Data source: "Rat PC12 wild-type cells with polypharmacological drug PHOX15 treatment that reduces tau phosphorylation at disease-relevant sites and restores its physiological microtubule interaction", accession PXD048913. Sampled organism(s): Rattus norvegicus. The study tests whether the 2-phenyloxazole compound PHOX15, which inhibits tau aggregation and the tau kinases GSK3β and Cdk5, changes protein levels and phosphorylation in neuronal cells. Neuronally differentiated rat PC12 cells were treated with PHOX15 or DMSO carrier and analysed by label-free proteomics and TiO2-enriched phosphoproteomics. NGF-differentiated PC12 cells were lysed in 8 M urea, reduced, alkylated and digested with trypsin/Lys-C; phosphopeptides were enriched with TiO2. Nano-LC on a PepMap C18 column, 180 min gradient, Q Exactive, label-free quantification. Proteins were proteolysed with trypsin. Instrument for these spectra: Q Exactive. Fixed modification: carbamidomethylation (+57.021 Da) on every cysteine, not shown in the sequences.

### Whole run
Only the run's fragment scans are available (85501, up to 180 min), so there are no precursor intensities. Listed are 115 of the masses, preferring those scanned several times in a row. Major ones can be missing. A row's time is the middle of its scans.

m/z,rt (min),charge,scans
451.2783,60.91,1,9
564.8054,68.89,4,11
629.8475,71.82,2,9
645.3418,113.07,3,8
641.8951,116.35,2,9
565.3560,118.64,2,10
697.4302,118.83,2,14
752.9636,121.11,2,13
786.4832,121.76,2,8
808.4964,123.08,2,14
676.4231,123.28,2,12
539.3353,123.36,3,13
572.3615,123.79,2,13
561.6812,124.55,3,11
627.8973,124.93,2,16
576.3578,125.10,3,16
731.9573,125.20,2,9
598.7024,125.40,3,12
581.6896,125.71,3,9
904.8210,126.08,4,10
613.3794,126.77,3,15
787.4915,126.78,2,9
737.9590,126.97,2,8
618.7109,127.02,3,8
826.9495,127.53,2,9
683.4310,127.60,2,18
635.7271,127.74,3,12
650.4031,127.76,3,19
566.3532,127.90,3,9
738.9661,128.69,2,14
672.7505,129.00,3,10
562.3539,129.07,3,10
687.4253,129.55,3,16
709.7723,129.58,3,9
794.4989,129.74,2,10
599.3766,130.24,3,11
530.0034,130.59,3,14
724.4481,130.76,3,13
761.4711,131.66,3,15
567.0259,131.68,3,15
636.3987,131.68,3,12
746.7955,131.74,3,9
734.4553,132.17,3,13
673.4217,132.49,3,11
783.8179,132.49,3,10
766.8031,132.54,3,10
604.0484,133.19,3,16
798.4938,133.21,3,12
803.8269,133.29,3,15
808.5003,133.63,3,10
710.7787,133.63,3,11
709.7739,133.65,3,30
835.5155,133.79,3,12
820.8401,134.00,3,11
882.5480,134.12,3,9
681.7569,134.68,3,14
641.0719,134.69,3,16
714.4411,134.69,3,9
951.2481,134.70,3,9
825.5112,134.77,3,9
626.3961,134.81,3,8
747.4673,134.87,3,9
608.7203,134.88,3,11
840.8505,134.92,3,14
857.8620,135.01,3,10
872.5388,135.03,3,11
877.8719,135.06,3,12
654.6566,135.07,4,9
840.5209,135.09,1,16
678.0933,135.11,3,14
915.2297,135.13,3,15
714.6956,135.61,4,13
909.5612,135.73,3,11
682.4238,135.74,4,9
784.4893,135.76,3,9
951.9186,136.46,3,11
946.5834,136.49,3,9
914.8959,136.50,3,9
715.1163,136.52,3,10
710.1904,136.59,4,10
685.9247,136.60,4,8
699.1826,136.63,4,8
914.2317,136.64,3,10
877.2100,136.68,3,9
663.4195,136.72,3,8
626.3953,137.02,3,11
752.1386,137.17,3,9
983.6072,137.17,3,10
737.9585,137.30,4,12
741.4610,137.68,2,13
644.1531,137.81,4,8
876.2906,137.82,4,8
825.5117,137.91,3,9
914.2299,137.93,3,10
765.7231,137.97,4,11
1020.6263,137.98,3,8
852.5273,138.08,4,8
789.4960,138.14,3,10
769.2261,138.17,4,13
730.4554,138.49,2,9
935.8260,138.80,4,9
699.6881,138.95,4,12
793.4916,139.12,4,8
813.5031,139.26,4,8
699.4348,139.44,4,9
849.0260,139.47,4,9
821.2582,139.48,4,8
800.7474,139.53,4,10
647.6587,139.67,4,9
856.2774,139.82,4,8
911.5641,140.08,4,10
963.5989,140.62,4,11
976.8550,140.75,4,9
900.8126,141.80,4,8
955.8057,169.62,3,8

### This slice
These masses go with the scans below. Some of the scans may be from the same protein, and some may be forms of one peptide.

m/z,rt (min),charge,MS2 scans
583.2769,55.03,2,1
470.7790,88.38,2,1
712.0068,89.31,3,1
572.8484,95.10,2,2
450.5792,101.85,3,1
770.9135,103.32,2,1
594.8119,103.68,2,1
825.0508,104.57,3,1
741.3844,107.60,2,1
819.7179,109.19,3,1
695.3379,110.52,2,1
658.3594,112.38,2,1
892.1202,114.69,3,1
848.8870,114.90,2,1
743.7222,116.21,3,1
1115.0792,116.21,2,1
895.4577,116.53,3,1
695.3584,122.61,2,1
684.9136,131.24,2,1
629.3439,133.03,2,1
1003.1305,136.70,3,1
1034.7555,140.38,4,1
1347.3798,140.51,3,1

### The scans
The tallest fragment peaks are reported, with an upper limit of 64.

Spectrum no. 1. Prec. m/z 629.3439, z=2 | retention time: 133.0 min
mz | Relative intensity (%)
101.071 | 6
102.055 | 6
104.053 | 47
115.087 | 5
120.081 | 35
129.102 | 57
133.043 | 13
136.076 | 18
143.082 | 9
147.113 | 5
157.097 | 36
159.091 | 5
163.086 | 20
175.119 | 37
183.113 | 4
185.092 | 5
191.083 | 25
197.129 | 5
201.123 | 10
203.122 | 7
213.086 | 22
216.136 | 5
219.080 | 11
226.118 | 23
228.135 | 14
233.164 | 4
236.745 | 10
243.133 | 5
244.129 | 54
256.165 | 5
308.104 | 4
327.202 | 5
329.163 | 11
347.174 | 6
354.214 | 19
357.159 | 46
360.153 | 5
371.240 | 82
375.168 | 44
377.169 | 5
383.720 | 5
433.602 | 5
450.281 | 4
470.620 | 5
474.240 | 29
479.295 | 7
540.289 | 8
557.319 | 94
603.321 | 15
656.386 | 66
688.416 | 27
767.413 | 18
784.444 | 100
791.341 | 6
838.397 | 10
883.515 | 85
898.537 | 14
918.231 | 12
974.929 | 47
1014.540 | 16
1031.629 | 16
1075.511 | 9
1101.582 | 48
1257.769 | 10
Candidates, best first: {"[+43.0058]-LSMVQVWPVR": "high, 90%"}
From: V-type proton ATPase catalytic subunit A (Atp6v1a, A0A1W2Q641)
Peaks accounted for:
784.44 → y6
557.32 → y4
883.52 → y7
371.24 → y3
656.39 → y5
129.10 → a1
244.13 → b2
1101.58 → y9
104.05 → Imm-M
357.16 → b3-H2O
375.17 → b3
175.12 → y1
157.10 → b1
474.24 → b4
191.08 → internal SM-CO
226.12 → b2-H2O
354.21 → y3-NH3
767.41 → y6-NH3
228.14 → internal VQ
219.08 → internal SM
540.29 → y4-NH3
347.17 → a3
101.07 → Imm-Q
216.14 → a2
197.13 → internal PV
327.20 → internal VQV
159.09 → Imm-W

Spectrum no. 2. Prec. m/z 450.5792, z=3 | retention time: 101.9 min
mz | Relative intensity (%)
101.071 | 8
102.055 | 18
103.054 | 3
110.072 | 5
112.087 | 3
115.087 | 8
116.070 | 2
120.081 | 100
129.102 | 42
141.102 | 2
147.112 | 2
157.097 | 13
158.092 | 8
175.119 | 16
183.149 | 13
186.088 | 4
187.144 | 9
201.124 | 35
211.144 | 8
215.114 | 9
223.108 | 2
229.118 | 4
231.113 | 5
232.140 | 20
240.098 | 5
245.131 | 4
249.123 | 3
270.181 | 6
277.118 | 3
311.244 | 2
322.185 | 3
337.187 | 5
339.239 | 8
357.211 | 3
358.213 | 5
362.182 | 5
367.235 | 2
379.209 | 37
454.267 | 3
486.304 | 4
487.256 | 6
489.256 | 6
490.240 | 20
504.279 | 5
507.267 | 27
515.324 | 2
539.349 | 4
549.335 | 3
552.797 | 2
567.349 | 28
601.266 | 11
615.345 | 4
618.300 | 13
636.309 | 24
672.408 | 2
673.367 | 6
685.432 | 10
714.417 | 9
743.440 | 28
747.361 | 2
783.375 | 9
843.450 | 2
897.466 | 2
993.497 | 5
Candidates, best first: {"DLKPIFEQFGR": "high, 85%", "DLKPLFEQFGR": "very low, 15%"}
I/L variants: identical fragment masses.
From: CUGBP Elav-like family member 3 (Celf3, A0A8I6AGJ7)
Peaks accounted for (top candidate):
120.08 → Imm-F
379.21 → y3
201.12 → a2
567.35 → b5
507.27 → y4
636.31 → y5
490.24 → y4-NH3
232.14 → y2
102.06 → Imm-E
175.12 → y1
183.15 → internal PI-CO
618.30 → y5-H2O
714.42 → b6
215.11 → y2-NH3
783.38 → y6
339.24 → internal LKP
211.14 → internal PI
158.09 → y1-NH3
101.07 → Imm-Q
489.26 → y4-H2O
487.26 → internal PIFE
358.21 → internal PIF
362.18 → y3-NH3
486.30 → internal KPIF
229.12 → b2
454.27 → b4
277.12 → internal FE
549.34 → b5-H2O
249.12 → internal FE-CO
357.21 → b3
112.09 → Imm-R-NH3
843.45 → b7
552.80 → y9-NH3^2+

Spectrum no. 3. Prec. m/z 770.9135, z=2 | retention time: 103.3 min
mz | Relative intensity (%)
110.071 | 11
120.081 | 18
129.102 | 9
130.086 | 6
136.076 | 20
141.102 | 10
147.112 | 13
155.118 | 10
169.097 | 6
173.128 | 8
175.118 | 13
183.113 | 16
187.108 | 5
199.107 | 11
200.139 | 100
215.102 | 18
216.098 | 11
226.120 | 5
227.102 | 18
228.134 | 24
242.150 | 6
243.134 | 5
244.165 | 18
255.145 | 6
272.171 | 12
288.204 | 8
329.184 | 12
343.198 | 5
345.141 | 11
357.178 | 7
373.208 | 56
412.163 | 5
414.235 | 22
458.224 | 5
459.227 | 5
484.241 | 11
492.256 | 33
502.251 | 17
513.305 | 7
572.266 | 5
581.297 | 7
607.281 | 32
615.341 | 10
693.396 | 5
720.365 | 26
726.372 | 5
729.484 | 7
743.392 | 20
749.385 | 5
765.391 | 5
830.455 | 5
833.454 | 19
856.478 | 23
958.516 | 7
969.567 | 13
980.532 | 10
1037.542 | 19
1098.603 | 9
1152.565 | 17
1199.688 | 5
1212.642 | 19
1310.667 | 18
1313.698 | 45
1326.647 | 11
Candidates, best first: {"NITNELLQIEPEK": "very high, 99%"}
From: Periplakin (Ppl, A6K4P2)
Peaks accounted for:
200.14 → a2
373.21 → y3
1313.70 → y11
228.13 → b2
856.48 → y7
743.39 → y6
1212.64 → y10
227.10 → internal EP
502.25 → y4
969.57 → y8
147.11 → y1
329.18 → b3
345.14 → internal TNE
484.24 → y4-H2O
216.10 → internal TN
199.11 → internal EP-CO
615.34 → y5
1098.60 → y9
129.10 → y1-H2O
357.18 → internal NEL
130.09 → y1-NH3
242.15 → internal LQ
726.37 → y6-NH3
243.13 → internal EL
572.27 → b5
458.22 → internal ITNE

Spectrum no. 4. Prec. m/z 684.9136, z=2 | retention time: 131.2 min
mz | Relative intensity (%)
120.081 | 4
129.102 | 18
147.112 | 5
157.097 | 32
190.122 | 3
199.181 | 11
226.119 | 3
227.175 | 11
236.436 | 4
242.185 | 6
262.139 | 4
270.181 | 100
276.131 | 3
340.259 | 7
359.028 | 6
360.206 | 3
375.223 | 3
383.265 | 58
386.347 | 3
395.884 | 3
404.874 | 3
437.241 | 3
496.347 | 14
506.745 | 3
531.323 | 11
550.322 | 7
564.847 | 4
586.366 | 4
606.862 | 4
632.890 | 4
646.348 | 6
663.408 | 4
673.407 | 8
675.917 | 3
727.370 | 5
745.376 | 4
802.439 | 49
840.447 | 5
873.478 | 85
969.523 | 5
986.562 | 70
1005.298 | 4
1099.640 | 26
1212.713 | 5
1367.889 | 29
Candidates, best first: {"[+43.0058]-LLLLAGVDRLDK": "high, 90%"}
From: Protein phosphatase methylesterase 1 (Ppme1, Q4FZT2)
Peaks accounted for:
270.18 → b2
873.48 → y8
986.56 → y9
383.27 → b3
802.44 → y7
157.10 → b1
1099.64 → y10
129.10 → a1
496.35 → b4
227.18 → internal LL
531.32 → y4
199.18 → internal LL-CO
340.26 → internal LLL
550.32 → y10^2+
242.19 → a2
646.35 → y5
969.52 → y9-NH3
147.11 → y1
1212.71 → y11
262.14 → y2
606.86 → y11^2+
437.24 → y8^2+
375.22 → y3
675.92 → parent-H2O^2+

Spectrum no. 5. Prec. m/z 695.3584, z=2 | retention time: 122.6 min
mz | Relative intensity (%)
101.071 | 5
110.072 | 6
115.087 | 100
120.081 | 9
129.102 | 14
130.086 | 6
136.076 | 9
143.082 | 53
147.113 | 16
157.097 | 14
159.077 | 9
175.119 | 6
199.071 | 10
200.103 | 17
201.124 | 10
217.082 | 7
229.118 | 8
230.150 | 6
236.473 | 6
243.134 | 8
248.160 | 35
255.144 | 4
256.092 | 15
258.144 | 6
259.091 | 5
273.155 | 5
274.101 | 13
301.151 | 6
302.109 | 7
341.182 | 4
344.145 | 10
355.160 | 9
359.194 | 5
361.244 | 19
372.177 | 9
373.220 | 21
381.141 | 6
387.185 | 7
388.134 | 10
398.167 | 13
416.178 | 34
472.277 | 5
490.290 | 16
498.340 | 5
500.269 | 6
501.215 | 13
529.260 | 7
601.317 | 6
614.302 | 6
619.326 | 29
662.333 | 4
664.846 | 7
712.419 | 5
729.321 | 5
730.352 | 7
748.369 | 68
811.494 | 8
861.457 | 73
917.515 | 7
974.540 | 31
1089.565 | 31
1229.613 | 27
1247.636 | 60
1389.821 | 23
Candidates, best first: {"[+43.0058]-VGTDLLEEEITK": "high, 90%"}
From: Elongation factor 1-delta (Eef1d, Q68FR9)
Peaks accounted for:
115.09 → a1
861.46 → y7
748.37 → y6
1247.64 → y11
143.08 → b1
248.16 → y2
416.18 → b4
1089.57 → y9
974.54 → y8
619.33 → y5
1229.61 → y11-H2O
361.24 → y3
200.10 → b2
147.11 → y1
490.29 → y4
256.09 → internal GTD-H2O
129.10 → y1-H2O
501.22 → internal LEEE
274.10 → internal GTD
398.17 → b4-H2O
201.12 → internal DL-CO
388.13 → internal EEE
199.07 → internal TD-H2O
372.18 → internal LEE
159.08 → internal GT
229.12 → internal DL
243.13 → internal LE
387.19 → internal GTDL
529.26 → b5
217.08 → internal TD
301.15 → b3
601.32 → y5-H2O
230.15 → y2-H2O
130.09 → y1-NH3
259.09 → internal EE
472.28 → y4-H2O
273.16 → a3

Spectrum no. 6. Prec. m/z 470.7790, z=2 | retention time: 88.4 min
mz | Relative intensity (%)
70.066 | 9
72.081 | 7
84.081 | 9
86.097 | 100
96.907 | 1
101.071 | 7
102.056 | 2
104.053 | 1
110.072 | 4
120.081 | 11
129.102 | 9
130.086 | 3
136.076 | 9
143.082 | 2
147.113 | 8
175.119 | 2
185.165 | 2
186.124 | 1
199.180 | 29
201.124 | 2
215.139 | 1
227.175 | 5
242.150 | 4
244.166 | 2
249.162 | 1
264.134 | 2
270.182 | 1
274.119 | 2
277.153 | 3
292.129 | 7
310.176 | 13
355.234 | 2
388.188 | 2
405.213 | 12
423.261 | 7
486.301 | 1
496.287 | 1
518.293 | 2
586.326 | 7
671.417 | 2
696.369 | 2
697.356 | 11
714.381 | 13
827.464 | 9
Candidates, best first: {"LLQYLYK": "very high, 99%"}
From: Heat shock 70 kDa protein 13 (Hspa13, O35162)
Peaks accounted for:
86.10 → Imm-L/I
199.18 → a2
714.38 → y5
310.18 → y2
405.21 → internal LQY
697.36 → y5-NH3
84.08 → Imm-K-NH3
129.10 → y1-H2O
136.08 → Imm-Y
827.46 → y6
147.11 → y1
292.13 → internal QY
101.07 → Imm-Q
423.26 → y3
586.33 → y4
227.18 → b2
242.15 → internal LQ
277.15 → internal YL
130.09 → y1-NH3
355.23 → b3
264.13 → internal QY-CO
518.29 → b4
249.16 → internal YL-CO

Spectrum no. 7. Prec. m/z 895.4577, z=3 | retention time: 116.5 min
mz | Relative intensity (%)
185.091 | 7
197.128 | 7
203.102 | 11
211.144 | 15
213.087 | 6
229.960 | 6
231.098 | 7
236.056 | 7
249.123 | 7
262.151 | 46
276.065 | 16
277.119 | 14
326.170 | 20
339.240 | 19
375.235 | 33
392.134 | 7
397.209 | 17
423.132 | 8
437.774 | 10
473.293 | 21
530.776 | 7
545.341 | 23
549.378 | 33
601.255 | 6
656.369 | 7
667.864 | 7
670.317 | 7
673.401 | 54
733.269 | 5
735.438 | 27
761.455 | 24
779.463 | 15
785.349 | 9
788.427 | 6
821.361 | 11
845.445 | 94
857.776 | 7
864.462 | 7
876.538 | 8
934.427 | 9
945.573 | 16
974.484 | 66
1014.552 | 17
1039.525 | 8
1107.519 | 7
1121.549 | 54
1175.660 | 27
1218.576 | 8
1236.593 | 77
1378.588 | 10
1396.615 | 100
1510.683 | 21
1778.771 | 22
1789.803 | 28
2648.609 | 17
Candidates, best first: {"ETPLKPIPVEALCDFEGDQGLISR": "very high, 98%"}
From: Periplakin (Ppl, A6K4P2)
Peaks accounted for:
1396.62 → y12
845.45 → y8
1236.59 → y11
974.48 → y9
673.40 → y6
1121.55 → y10
262.15 → y2
375.24 → y3
549.38 → internal PLKPI
1175.66 → b11
761.46 → b7-H2O
545.34 → y5
326.17 → internal PVE
339.24 → internal PLK
397.21 → internal PVEA
276.07 → internal CD
211.14 → internal PL
779.46 → b7
277.12 → internal FE
203.10 → a2
1378.59 → y12-H2O
423.13 → internal CDF
1218.58 → y11-H2O
231.10 → b2
197.13 → internal PV
249.12 → internal FE-CO
656.37 → y6-NH3
788.43 → y7
213.09 → b2-H2O

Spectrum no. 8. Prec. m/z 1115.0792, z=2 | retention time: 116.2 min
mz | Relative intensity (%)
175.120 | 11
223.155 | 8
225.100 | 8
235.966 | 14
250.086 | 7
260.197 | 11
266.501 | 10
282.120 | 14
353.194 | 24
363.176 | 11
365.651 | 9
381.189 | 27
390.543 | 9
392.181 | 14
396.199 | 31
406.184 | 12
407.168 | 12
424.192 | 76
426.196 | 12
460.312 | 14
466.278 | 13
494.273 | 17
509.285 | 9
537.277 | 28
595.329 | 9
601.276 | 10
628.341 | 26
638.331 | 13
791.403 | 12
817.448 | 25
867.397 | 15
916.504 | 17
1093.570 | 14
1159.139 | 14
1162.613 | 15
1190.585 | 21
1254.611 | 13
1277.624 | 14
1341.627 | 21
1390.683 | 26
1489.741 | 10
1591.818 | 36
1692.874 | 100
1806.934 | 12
Candidates, best first: {"[+43.0058]-VGSHITGGDIYGIVNENSLIK": "very low, 35%"}
From: V-type proton ATPase catalytic subunit A (Atp6v1a, A0A1W2Q641), if the peptide is right
Peaks accounted for:
1692.87 → y16
424.19 → b4
1591.82 → y15
396.20 → a4
537.28 → b5
817.45 → y7
916.50 → y8
867.40 → b9
282.12 → internal GSH
392.18 → internal DIY
460.31 → y4
638.33 → b6
406.18 → b4-H2O
260.20 → y2
509.29 → a5
225.10 → internal SH

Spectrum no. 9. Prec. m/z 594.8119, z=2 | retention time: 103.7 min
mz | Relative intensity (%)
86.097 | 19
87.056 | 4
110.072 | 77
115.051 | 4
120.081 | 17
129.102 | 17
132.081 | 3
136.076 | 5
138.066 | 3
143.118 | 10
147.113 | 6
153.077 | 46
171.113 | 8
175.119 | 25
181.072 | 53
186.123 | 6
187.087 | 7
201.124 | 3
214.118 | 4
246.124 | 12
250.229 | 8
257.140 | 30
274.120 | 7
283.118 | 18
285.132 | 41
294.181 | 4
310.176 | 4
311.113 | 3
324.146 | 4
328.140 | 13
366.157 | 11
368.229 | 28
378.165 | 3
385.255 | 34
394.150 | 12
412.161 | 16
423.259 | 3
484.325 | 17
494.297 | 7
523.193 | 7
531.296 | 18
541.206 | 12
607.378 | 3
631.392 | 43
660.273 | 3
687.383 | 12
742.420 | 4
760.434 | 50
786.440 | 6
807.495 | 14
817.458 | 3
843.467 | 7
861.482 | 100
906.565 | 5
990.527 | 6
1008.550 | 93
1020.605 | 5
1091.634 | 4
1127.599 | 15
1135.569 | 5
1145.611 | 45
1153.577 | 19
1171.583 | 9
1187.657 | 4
Candidates, best first: {"[+43.0058]-HFTEFVPLR": "high, 90%"}
From: V-type proton ATPase catalytic subunit A (Atp6v1a, A0A1W2Q641)
Peaks accounted for:
861.48 → y7
1008.55 → y8
110.07 → Imm-H
181.07 → b1
760.43 → y6
153.08 → a1
631.39 → y5
385.26 → y3
368.23 → y3-NH3
175.12 → y1
86.10 → Imm-L/I
484.33 → y4
120.08 → Imm-F
328.14 → b2
843.47 → y7-H2O
742.42 → y6-H2O
378.17 → internal FTE

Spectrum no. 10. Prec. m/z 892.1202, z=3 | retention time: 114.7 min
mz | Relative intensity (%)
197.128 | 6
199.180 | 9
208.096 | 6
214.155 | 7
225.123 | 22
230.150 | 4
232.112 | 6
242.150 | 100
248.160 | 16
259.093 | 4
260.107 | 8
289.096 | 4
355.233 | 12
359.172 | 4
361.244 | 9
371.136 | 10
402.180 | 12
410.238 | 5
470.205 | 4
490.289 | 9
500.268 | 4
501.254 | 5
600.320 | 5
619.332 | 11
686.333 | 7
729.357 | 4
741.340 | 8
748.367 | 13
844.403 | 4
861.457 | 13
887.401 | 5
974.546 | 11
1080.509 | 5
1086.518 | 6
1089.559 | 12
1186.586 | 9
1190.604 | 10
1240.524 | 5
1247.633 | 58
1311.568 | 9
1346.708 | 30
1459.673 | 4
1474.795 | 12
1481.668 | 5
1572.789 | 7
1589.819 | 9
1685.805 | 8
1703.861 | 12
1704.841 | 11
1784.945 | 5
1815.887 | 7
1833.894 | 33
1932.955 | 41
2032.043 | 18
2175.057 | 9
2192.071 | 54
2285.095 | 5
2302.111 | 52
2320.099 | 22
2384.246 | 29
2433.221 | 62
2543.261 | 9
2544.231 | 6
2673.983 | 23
Compared with scan 5, the neutral mass is about 1284.64 Da heavier. Recurring here: scan 5's y3, y4, y5, y6, y7, y8, y9 and y11.
Candidates, best first: {"LQIQCVVEDDKVGTDLLEEEITK": "very high, 99%"}
From: Elongation factor 1-delta (Eef1d, Q68FR9)
Peaks accounted for:
242.15 → b2
2433.22 → y21
1247.63 → y11
2192.07 → y19
2302.11 → y20-H2O
1932.96 → y17
1833.89 → y16
1346.71 → y12
225.12 → b2-NH3
2320.10 → y20
2032.04 → y18
248.16 → y2
861.46 → y7
748.37 → y6
1474.80 → y13
1089.56 → y9
355.23 → b3
402.18 → internal IQC
619.33 → y5
1704.84 → y15
974.55 → y8
1190.60 → y10
1589.82 → y14
2175.06 → y19-NH3
490.29 → y4
2543.26 → y22-H2O
361.24 → y3
260.11 → internal CV
1572.79 → y14-NH3
214.16 → a2
1815.89 → y16-H2O
2544.23 → y22-NH3
232.11 → internal CV-CO
230.15 → y2-H2O
289.10 → internal QC
844.40 → y15-NH3^2+
259.09 → internal EE
359.17 → internal CVV

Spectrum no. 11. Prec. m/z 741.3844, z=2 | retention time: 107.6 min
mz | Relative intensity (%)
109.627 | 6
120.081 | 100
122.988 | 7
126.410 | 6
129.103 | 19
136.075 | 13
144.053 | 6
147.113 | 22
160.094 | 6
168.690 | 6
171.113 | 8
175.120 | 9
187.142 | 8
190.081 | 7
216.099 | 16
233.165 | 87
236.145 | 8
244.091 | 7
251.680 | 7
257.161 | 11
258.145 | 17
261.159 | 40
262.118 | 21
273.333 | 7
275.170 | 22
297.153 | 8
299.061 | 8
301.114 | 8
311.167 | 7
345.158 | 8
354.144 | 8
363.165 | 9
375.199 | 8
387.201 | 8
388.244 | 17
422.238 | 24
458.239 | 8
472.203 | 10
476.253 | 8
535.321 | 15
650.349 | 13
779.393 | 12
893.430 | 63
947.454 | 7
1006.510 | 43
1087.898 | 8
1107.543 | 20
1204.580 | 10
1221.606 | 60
Candidates, best first: {"LFNTLNEDLFQK": "very high, 99%"}
From: Heat shock 70 kDa protein 13 (Hspa13, O35162)
Peaks accounted for:
120.08 → Imm-F
233.17 → a2
893.43 → y7
1221.61 → y10
1006.51 → y8
261.16 → b2
422.24 → y3
147.11 → y1
275.17 → y2
262.12 → internal FN
129.10 → y1-H2O
258.15 → y2-NH3
216.10 → internal NT
535.32 → y4
650.35 → y5
779.39 → y6
257.16 → y2-H2O
1204.58 → y10-NH3
472.20 → internal LNED
363.17 → internal FNT
458.24 → b4-H2O
375.20 → b3
476.25 → b4
947.45 → b8
244.09 → internal NE

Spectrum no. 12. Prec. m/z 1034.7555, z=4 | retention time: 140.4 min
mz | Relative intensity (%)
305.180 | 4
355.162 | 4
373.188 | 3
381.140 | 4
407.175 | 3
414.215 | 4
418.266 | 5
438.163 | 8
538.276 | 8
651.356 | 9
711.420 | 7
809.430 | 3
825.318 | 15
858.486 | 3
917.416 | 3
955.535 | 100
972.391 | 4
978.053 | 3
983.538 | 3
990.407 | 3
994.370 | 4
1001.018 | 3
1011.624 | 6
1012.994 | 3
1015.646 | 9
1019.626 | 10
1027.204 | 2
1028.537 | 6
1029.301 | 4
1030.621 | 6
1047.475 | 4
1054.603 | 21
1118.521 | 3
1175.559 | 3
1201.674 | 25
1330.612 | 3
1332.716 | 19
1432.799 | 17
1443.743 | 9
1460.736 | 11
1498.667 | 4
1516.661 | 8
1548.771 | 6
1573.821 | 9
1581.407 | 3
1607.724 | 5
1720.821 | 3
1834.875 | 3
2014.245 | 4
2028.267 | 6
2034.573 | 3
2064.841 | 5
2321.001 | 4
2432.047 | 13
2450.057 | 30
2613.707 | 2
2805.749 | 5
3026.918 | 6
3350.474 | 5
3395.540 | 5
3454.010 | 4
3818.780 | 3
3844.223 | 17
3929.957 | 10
Candidates, best first: {"EGPDGCNIFIYHLPQEFTDSEILQMFVPFGHVISAK": "high, 90%"}
From: CUGBP Elav-like family member 3 (Celf3, A0A8I6AGJ7)
Peaks accounted for:
955.54 → y9
2450.06 → b21
1201.67 → y11
1054.60 → y10
1332.72 → y12
825.32 → b8-H2O
2432.05 → b21-H2O
1443.74 → y13-NH3
1573.82 → y27^2+
538.28 → internal PFGHV
1516.66 → b13
438.16 → b5-H2O
711.42 → y7
418.27 → y4
414.22 → internal IYH
381.14 → b4-H2O
2321.00 → b20
355.16 → internal PQE
305.18 → y3
1498.67 → b13-H2O
972.39 → b9-H2O
990.41 → b9
373.19 → internal LQM
1330.61 → b35^3+
1001.02 → y18-NH3^2+
407.18 → internal QMF
858.49 → y8

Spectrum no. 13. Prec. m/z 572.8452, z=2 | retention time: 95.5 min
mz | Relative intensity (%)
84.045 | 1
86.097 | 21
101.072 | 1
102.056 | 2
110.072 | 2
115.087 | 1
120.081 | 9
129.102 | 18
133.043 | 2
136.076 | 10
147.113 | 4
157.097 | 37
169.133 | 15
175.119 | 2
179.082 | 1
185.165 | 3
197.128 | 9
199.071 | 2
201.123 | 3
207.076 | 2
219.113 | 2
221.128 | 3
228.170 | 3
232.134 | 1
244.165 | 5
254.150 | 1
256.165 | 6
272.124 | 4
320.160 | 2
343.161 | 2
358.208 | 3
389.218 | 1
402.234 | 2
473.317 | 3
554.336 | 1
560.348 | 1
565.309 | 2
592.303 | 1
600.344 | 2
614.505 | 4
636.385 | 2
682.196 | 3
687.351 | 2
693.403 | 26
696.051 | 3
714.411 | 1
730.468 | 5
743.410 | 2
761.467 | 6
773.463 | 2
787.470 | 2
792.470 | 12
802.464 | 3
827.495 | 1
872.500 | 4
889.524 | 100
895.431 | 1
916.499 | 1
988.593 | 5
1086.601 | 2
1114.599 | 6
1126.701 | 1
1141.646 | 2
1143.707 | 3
Candidates, best first: {"[+43.0058]-LVPVGYGIRK": "high, 90%"}
From: Elongation factor 1-delta (Eef1d, Q68FR9)
Peaks accounted for:
889.52 → y8
157.10 → b1
693.40 → y6
86.10 → Imm-L/I
129.10 → a1
169.13 → internal VP-CO
792.47 → y7
136.08 → Imm-Y
197.13 → internal VP
256.17 → b2
988.59 → y9
872.50 → y8-NH3
147.11 → y1
228.17 → a2
473.32 → y4
636.39 → y5
320.16 → internal VGY
254.15 → internal PVG

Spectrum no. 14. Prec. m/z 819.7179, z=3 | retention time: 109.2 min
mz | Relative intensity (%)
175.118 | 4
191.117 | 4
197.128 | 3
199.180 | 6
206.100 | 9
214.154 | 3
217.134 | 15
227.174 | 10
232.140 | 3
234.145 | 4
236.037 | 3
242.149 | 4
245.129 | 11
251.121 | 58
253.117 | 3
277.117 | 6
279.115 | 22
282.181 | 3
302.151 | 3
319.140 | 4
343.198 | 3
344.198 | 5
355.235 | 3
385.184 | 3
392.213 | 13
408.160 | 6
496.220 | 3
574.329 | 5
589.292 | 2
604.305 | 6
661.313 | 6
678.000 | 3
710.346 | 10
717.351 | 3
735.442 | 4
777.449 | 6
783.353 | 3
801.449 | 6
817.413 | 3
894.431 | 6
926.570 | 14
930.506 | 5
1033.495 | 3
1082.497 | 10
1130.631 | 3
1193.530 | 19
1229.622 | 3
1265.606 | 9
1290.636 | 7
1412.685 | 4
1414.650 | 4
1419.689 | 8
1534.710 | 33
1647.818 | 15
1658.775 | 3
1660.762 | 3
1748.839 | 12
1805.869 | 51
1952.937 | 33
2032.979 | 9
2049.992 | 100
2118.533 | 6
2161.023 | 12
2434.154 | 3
Candidates, best first: {"MFEPFGTIDECTVLRGPDGTSK": "very high, 99%"}
From: CUGBP Elav-like family member 3 (Celf3, A0A8I6AGJ7)
Peaks accounted for:
2049.99 → y19
251.12 → a2
1805.87 → y17
1952.94 → y18
1534.71 → y14
279.12 → b2
217.13 → internal PF-CO
1647.82 → y15
392.21 → y4
1748.84 → y16
2161.02 → y20-H2O
245.13 → internal PF
710.35 → y13^2+
2032.98 → y19-NH3
1419.69 → y13
1290.64 → y12
277.12 → internal FE
661.31 → y7
604.31 → y6
408.16 → b3
894.43 → y17-H2O^2+
930.51 → y9
234.15 → y2
817.41 → y8
1130.63 → y11
302.15 → internal PFG

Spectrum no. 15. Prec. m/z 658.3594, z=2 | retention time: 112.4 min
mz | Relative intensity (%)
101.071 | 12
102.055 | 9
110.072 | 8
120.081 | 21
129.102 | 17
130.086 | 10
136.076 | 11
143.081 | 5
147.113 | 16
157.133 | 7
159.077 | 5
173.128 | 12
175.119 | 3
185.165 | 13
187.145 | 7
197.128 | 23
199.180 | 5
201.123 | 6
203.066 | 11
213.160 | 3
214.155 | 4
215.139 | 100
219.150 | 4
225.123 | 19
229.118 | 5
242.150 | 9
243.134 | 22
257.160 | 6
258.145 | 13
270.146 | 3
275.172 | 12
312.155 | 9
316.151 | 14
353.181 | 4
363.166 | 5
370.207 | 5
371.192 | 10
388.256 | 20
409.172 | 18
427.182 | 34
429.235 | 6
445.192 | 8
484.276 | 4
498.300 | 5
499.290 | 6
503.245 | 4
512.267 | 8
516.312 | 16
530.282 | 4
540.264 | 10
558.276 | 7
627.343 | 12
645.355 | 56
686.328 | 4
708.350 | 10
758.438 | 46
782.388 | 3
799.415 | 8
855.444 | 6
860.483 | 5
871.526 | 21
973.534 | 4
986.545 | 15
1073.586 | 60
Candidates, best first: {"ELSDLIEQLQK": "very high, 99%"}
From: Periplakin (Ppl, A6K4P2)
Peaks accounted for:
215.14 → a2
1073.59 → y9
645.36 → y5
758.44 → y6
427.18 → b4-H2O
243.13 → b2
871.53 → y7
388.26 → y3
225.12 → b2-H2O
129.10 → y1-H2O
147.11 → y1
516.31 → y4
986.55 → y8
316.15 → internal LSD
258.15 → y2-NH3
275.17 → y2
101.07 → Imm-Q
173.13 → internal LS-CO
627.34 → y5-H2O
203.07 → internal SD
540.26 → b5-H2O
371.19 → internal IEQ
130.09 → y1-NH3
242.15 → internal QL
312.16 → b3-H2O
102.06 → a1
445.19 → b4
558.28 → b5
499.29 → y4-NH3
201.12 → internal LS
257.16 → y2-H2O
429.24 → internal LSDL
370.21 → internal QLQ
229.12 → internal DL
498.30 → y4-H2O
353.18 → internal IEQ-H2O
484.28 → internal LIEQ
214.16 → internal QL-CO
530.28 → a5
782.39 → b7-H2O

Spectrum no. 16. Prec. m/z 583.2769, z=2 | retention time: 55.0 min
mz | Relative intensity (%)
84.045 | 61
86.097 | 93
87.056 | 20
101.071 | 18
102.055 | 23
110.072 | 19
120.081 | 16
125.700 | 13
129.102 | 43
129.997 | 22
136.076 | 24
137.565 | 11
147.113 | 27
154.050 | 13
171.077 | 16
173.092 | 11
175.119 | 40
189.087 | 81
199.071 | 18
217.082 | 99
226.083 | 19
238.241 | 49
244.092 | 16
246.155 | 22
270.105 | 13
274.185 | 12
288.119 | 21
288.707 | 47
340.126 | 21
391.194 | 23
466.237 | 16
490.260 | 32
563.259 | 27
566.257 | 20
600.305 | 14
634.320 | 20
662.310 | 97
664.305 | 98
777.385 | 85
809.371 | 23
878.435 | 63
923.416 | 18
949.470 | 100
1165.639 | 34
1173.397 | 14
Candidates, best first: {"SEATLTCEVR": "very high, 99%"}
From: Nectin cell adhesion molecule 2 (Nectin2, Q5FVC5)
Peaks accounted for:
949.47 → y8
217.08 → b2
664.31 → y5
86.10 → Imm-L/I
777.39 → y6
189.09 → a2
878.44 → y7
84.05 → Imm-E-H2O
175.12 → y1
563.26 → y4
102.06 → Imm-E
288.12 → b3
199.07 → b2-H2O
466.24 → y8-H2O^2+
270.11 → b3-H2O
274.19 → y2
173.09 → internal AT

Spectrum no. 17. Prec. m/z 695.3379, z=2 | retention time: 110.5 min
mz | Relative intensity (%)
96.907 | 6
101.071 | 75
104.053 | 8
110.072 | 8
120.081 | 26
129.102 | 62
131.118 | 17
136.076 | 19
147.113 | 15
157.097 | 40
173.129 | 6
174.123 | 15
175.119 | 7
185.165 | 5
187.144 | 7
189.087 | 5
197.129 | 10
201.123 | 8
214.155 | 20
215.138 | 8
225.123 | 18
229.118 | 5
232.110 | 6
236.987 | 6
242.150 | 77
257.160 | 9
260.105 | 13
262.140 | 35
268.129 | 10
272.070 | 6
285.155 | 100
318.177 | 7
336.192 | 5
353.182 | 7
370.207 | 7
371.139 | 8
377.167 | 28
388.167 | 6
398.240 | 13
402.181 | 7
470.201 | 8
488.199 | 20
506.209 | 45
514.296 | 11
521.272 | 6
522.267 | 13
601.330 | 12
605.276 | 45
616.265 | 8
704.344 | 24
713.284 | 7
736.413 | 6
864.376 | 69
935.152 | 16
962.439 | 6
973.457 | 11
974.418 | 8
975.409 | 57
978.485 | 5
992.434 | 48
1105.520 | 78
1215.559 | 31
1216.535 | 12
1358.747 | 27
Candidates, best first: {"[+43.0058]-LQIQCVVEDDK": "high, 85%"}
From: Elongation factor 1-delta (Eef1d, Q68FR9) (or a close relative)
Peaks accounted for:
285.16 → b2
1105.52 → y9
242.15 → internal QI
101.07 → Imm-Q
864.38 → y7
129.10 → a1
975.41 → y8-NH3
992.43 → y8
506.21 → y4
605.28 → y5
157.10 → b1
262.14 → y2
1215.56 → y10-H2O
377.17 → y3
704.34 → y6
488.20 → y4-H2O
214.16 → internal QI-CO
147.11 → y1
398.24 → b3
260.11 → internal CV
268.13 → b2-NH3
257.16 → a2
974.42 → y8-H2O
201.12 → internal VE-CO
370.21 → internal QIQ
402.18 → internal IQC
232.11 → internal CV-CO
388.17 → internal QCV
229.12 → internal VE

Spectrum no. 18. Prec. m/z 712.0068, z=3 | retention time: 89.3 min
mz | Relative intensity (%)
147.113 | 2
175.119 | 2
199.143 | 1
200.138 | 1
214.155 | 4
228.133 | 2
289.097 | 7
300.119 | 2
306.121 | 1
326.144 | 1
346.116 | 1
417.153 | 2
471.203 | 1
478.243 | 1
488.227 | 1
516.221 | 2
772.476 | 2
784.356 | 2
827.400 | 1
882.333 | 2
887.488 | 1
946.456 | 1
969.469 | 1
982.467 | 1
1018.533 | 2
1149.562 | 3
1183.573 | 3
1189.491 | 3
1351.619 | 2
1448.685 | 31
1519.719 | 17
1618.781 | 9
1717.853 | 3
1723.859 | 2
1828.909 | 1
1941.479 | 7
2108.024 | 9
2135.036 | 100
Candidates, best first: {"AGCQVVAPSDMMDGRVEAIK": "very high, 99%"}
From: Delta-aminolevulinic acid dehydratase (Alad, P06214)
Peaks accounted for:
1448.69 → y13
1519.72 → y14
1618.78 → y15
289.10 → b3
1717.85 → y16
1149.56 → y10
147.11 → y1
1351.62 → y12
417.15 → b4
516.22 → b5
772.48 → y7
300.12 → internal PSD
1018.53 → y9
1828.91 → y17-NH3
887.49 → y8
346.12 → internal GCQ
488.23 → a5

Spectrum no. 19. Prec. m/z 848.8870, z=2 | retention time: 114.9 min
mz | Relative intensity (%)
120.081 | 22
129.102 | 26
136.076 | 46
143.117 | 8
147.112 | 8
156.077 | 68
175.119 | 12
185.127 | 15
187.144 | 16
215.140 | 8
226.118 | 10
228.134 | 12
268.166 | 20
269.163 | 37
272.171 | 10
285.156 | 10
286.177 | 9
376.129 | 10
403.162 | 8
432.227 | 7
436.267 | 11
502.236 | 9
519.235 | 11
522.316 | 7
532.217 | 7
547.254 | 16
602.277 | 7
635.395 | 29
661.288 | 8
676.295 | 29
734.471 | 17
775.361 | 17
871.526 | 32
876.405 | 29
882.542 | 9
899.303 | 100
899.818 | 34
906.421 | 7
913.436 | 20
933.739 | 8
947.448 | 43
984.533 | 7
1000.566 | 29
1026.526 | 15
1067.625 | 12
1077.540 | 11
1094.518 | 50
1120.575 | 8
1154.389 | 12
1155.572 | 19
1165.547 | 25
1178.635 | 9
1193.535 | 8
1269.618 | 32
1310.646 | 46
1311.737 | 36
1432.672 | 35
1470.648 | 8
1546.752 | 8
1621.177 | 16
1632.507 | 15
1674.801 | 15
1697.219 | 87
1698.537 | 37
Candidates, best first: {"AGVGSCAFATVEDYLH": "very high, 99%"}
From: RAN binding protein 9 (Ranbp9, A0A8I5Y176)
Peaks accounted for:
156.08 → y1
1094.52 → y9
136.08 → Imm-Y
947.45 → y8
269.16 → y2
876.41 → y7
676.30 → y5
1165.55 → y10
120.08 → Imm-F
775.36 → y6
547.25 → y4
228.13 → b3
376.13 → internal GSCA
285.16 → b4
432.23 → y3
532.22 → b6
Likely interfering peptide: RLQEQEELENYIEHVLLHRP, charge 3, m/z 849.11; its peaks: y2 272.17, y4 522.32, y5 635.40, y6 734.47, y7 871.53, b7 913.44, y8 1000.57, b8 1026.53, b9 1155.57, b11 1432.67, b13 1674.80

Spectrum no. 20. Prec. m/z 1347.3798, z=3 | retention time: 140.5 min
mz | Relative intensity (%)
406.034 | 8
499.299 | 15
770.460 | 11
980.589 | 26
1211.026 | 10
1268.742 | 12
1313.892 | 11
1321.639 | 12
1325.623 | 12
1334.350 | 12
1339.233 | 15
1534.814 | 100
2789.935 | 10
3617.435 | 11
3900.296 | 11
Candidates, best first: {"AWQTTPSTVSATNLIYPIFVTDVPDDVQPIASLPGVAR": "low, 60%"}
From: Delta-aminolevulinic acid dehydratase (Alad, P06214), if the peptide is right
Peaks accounted for:
1534.81 → y15
980.59 → y10
499.30 → y5
1339.23 → y25-H2O^2+
770.46 → y8

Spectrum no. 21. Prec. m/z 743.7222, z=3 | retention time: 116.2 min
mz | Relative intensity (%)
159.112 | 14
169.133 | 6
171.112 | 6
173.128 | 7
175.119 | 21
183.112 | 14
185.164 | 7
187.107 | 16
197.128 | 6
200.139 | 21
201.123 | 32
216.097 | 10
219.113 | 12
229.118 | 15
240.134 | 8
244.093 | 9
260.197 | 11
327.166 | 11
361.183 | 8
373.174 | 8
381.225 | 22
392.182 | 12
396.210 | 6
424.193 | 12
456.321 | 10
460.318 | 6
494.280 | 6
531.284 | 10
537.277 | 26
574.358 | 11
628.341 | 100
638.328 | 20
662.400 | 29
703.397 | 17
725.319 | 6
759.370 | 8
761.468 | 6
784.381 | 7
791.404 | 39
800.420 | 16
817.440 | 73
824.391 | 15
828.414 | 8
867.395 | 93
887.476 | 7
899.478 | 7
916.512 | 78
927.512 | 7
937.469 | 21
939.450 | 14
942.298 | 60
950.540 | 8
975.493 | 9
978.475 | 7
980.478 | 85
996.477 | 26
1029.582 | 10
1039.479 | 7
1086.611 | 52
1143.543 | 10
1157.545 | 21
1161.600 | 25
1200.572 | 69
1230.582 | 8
Candidates, best first: {"[+43.0058]-VGSHITGGDIYGIVNENSLIK": "low, 55%"}
From: V-type proton ATPase catalytic subunit A (Atp6v1a, A0A1W2Q641), if the peptide is right
Peaks accounted for:
867.40 → b9
980.48 → b10
916.51 → y8
817.44 → y7
1200.57 → b12
1086.61 → y10
201.12 → internal SL
537.28 → b5
638.33 → b6
703.40 → y6
800.42 → y7-NH3
229.12 → internal DI
183.11 → internal SL-H2O
424.19 → b4
392.18 → internal DIY
260.20 → y2
574.36 → y5
1143.54 → b11
1029.58 → y9
216.10 → internal TGG
244.09 → internal NE
828.41 → b16^2+
173.13 → internal SL-CO
899.48 → y8-NH3
171.11 → internal GI
460.32 → y4

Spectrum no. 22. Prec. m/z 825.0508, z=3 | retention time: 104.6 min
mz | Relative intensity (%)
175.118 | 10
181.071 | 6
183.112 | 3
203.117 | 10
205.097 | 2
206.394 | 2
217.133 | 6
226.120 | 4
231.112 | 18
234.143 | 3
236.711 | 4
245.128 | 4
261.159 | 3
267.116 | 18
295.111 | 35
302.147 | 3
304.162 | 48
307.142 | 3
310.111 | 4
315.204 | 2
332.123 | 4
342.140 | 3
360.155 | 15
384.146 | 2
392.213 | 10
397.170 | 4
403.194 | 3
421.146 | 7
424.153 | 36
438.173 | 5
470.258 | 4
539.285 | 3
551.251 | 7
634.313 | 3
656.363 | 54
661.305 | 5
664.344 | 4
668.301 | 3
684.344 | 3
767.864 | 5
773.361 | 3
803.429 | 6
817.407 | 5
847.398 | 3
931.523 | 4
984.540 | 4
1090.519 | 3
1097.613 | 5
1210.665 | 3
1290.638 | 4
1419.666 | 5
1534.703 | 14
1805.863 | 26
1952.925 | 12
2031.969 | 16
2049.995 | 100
Against scan 14, this peptide measures about 16.00 Da heavier. Recurring here: scan 14's y7, y8, y12, y13, y14, y17, y18 and y19. Shifted by that mass: scan 14's b2 to 295.11, b3 to 424.15.
Candidates, best first: {"M[+15.9949]FEPFGTIDECTVLRGPDGTSK": "very high, 99%"}
From: CUGBP Elav-like family member 3 (Celf3, A0A8I6AGJ7)
Peaks accounted for:
2050.00 → y19
424.15 → b3
295.11 → b2
1805.86 → y17
267.12 → a2
231.11 → b2-CH4SO
2031.97 → y19-H2O
360.16 → b3-CH4SO
1534.70 → y14
1952.93 → y18
392.21 → y4
217.13 → internal PF-CO
817.41 → y8
1419.67 → y13
767.86 → y14^2+
661.31 → y7
245.13 → internal PF
1290.64 → y12
403.19 → internal PFGT
234.14 → y2
302.15 → internal PFG
205.10 → internal FG

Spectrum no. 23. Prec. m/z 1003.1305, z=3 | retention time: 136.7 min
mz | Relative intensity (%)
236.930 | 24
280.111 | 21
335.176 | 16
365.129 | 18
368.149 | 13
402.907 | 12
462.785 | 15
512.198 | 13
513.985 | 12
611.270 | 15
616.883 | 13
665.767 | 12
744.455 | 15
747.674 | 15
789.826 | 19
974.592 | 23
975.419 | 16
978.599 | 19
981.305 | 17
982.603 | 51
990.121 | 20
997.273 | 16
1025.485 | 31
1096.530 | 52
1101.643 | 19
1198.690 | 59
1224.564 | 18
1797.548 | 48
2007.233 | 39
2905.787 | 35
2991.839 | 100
Candidates, best first: {"CFGFVSFDNPASAQAAIQAMNGFQIGMK": "high, 90%"}
From: CUGBP Elav-like family member 3 (Celf3, A0A8I6AGJ7)
Peaks accounted for:
1096.53 → y10
1025.49 → y9
280.11 → a2
365.13 → b3
335.18 → y3
611.27 → b5
512.20 → b4

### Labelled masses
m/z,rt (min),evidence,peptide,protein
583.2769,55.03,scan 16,SEATLTCEVR,Nectin2
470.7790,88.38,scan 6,LLQYLYK,Hspa13
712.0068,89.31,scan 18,AGCQVVAPSDMMDGRVEAIK,Alad
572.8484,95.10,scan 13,[+43.0058]-LVPVGYGIRK,Eef1d
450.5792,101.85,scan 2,DLKPIFEQFGR,Celf3
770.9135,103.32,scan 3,NITNELLQIEPEK,Ppl
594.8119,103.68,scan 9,[+43.0058]-HFTEFVPLR,Atp6v1a
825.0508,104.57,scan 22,M[+15.9949]FEPFGTIDECTVLRGPDGTSK,Celf3
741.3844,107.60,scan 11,LFNTLNEDLFQK,Hspa13
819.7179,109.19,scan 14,MFEPFGTIDECTVLRGPDGTSK,Celf3
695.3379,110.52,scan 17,[+43.0058]-LQIQCVVEDDK,Eef1d (or a close relative)
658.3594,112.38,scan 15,ELSDLIEQLQK,Ppl
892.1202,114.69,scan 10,LQIQCVVEDDKVGTDLLEEEITK,Eef1d
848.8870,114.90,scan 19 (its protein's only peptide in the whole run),AGVGSCAFATVEDYLH,Ranbp9 (rests on one peptide)
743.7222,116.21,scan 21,[+43.0058]-VGSHITGGDIYGIVNENSLIK (uncertain),"Atp6v1a, if the peptide is right"
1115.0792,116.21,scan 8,[+43.0058]-VGSHITGGDIYGIVNENSLIK (only a guess),"Atp6v1a, if the peptide is right"
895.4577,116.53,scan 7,ETPLKPIPVEALCDFEGDQGLISR,Ppl
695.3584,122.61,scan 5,[+43.0058]-VGTDLLEEEITK,Eef1d
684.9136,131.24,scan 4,[+43.0058]-LLLLAGVDRLDK,Ppme1
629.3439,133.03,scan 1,[+43.0058]-LSMVQVWPVR,Atp6v1a
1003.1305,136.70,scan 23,CFGFVSFDNPASAQAAIQAMNGFQIGMK,Celf3
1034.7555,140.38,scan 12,EGPDGCNIFIYHLPQEFTDSEILQMFVPFGHVISAK,Celf3
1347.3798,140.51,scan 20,AWQTTPSTVSATNLIYPIFVTDVPDDVQPIASLPGVAR (uncertain),"Alad, if the peptide is right"

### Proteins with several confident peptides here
- Scans 1 and 9: 2 peptides of V-type proton ATPase catalytic subunit A (Atp6v1a, A0A1W2Q641). These scans cover residues 249-258 and 514-522 of its 663 residues. Scans 8 and 21 may belong here too.
- Scans 2, 12, 14, 22 and 23: 4 peptides of CUGBP Elav-like family member 3 (Celf3, A0A8I6AGJ7). These scans cover residues 22-32, 114-135, 411-446 and 458-485 of its 501 residues.
- Scans 3, 7 and 15: 3 peptides of Periplakin (Ppl, A6K4P2). These scans cover residues 26-36, 394-417 and 549-561 of its 1754 residues.
- Scans 5, 10, 13 and 17: 4 peptides of Elongation factor 1-delta (Eef1d, Q68FR9). These scans cover residues 233-265 of its 281 residues. 1 of the peptides could also come from a close relative.
- Scans 6 and 11: 2 peptides of Heat shock 70 kDa protein 13 (Hspa13, O35162). These scans cover residues 263-269 and 369-380 of its 471 residues.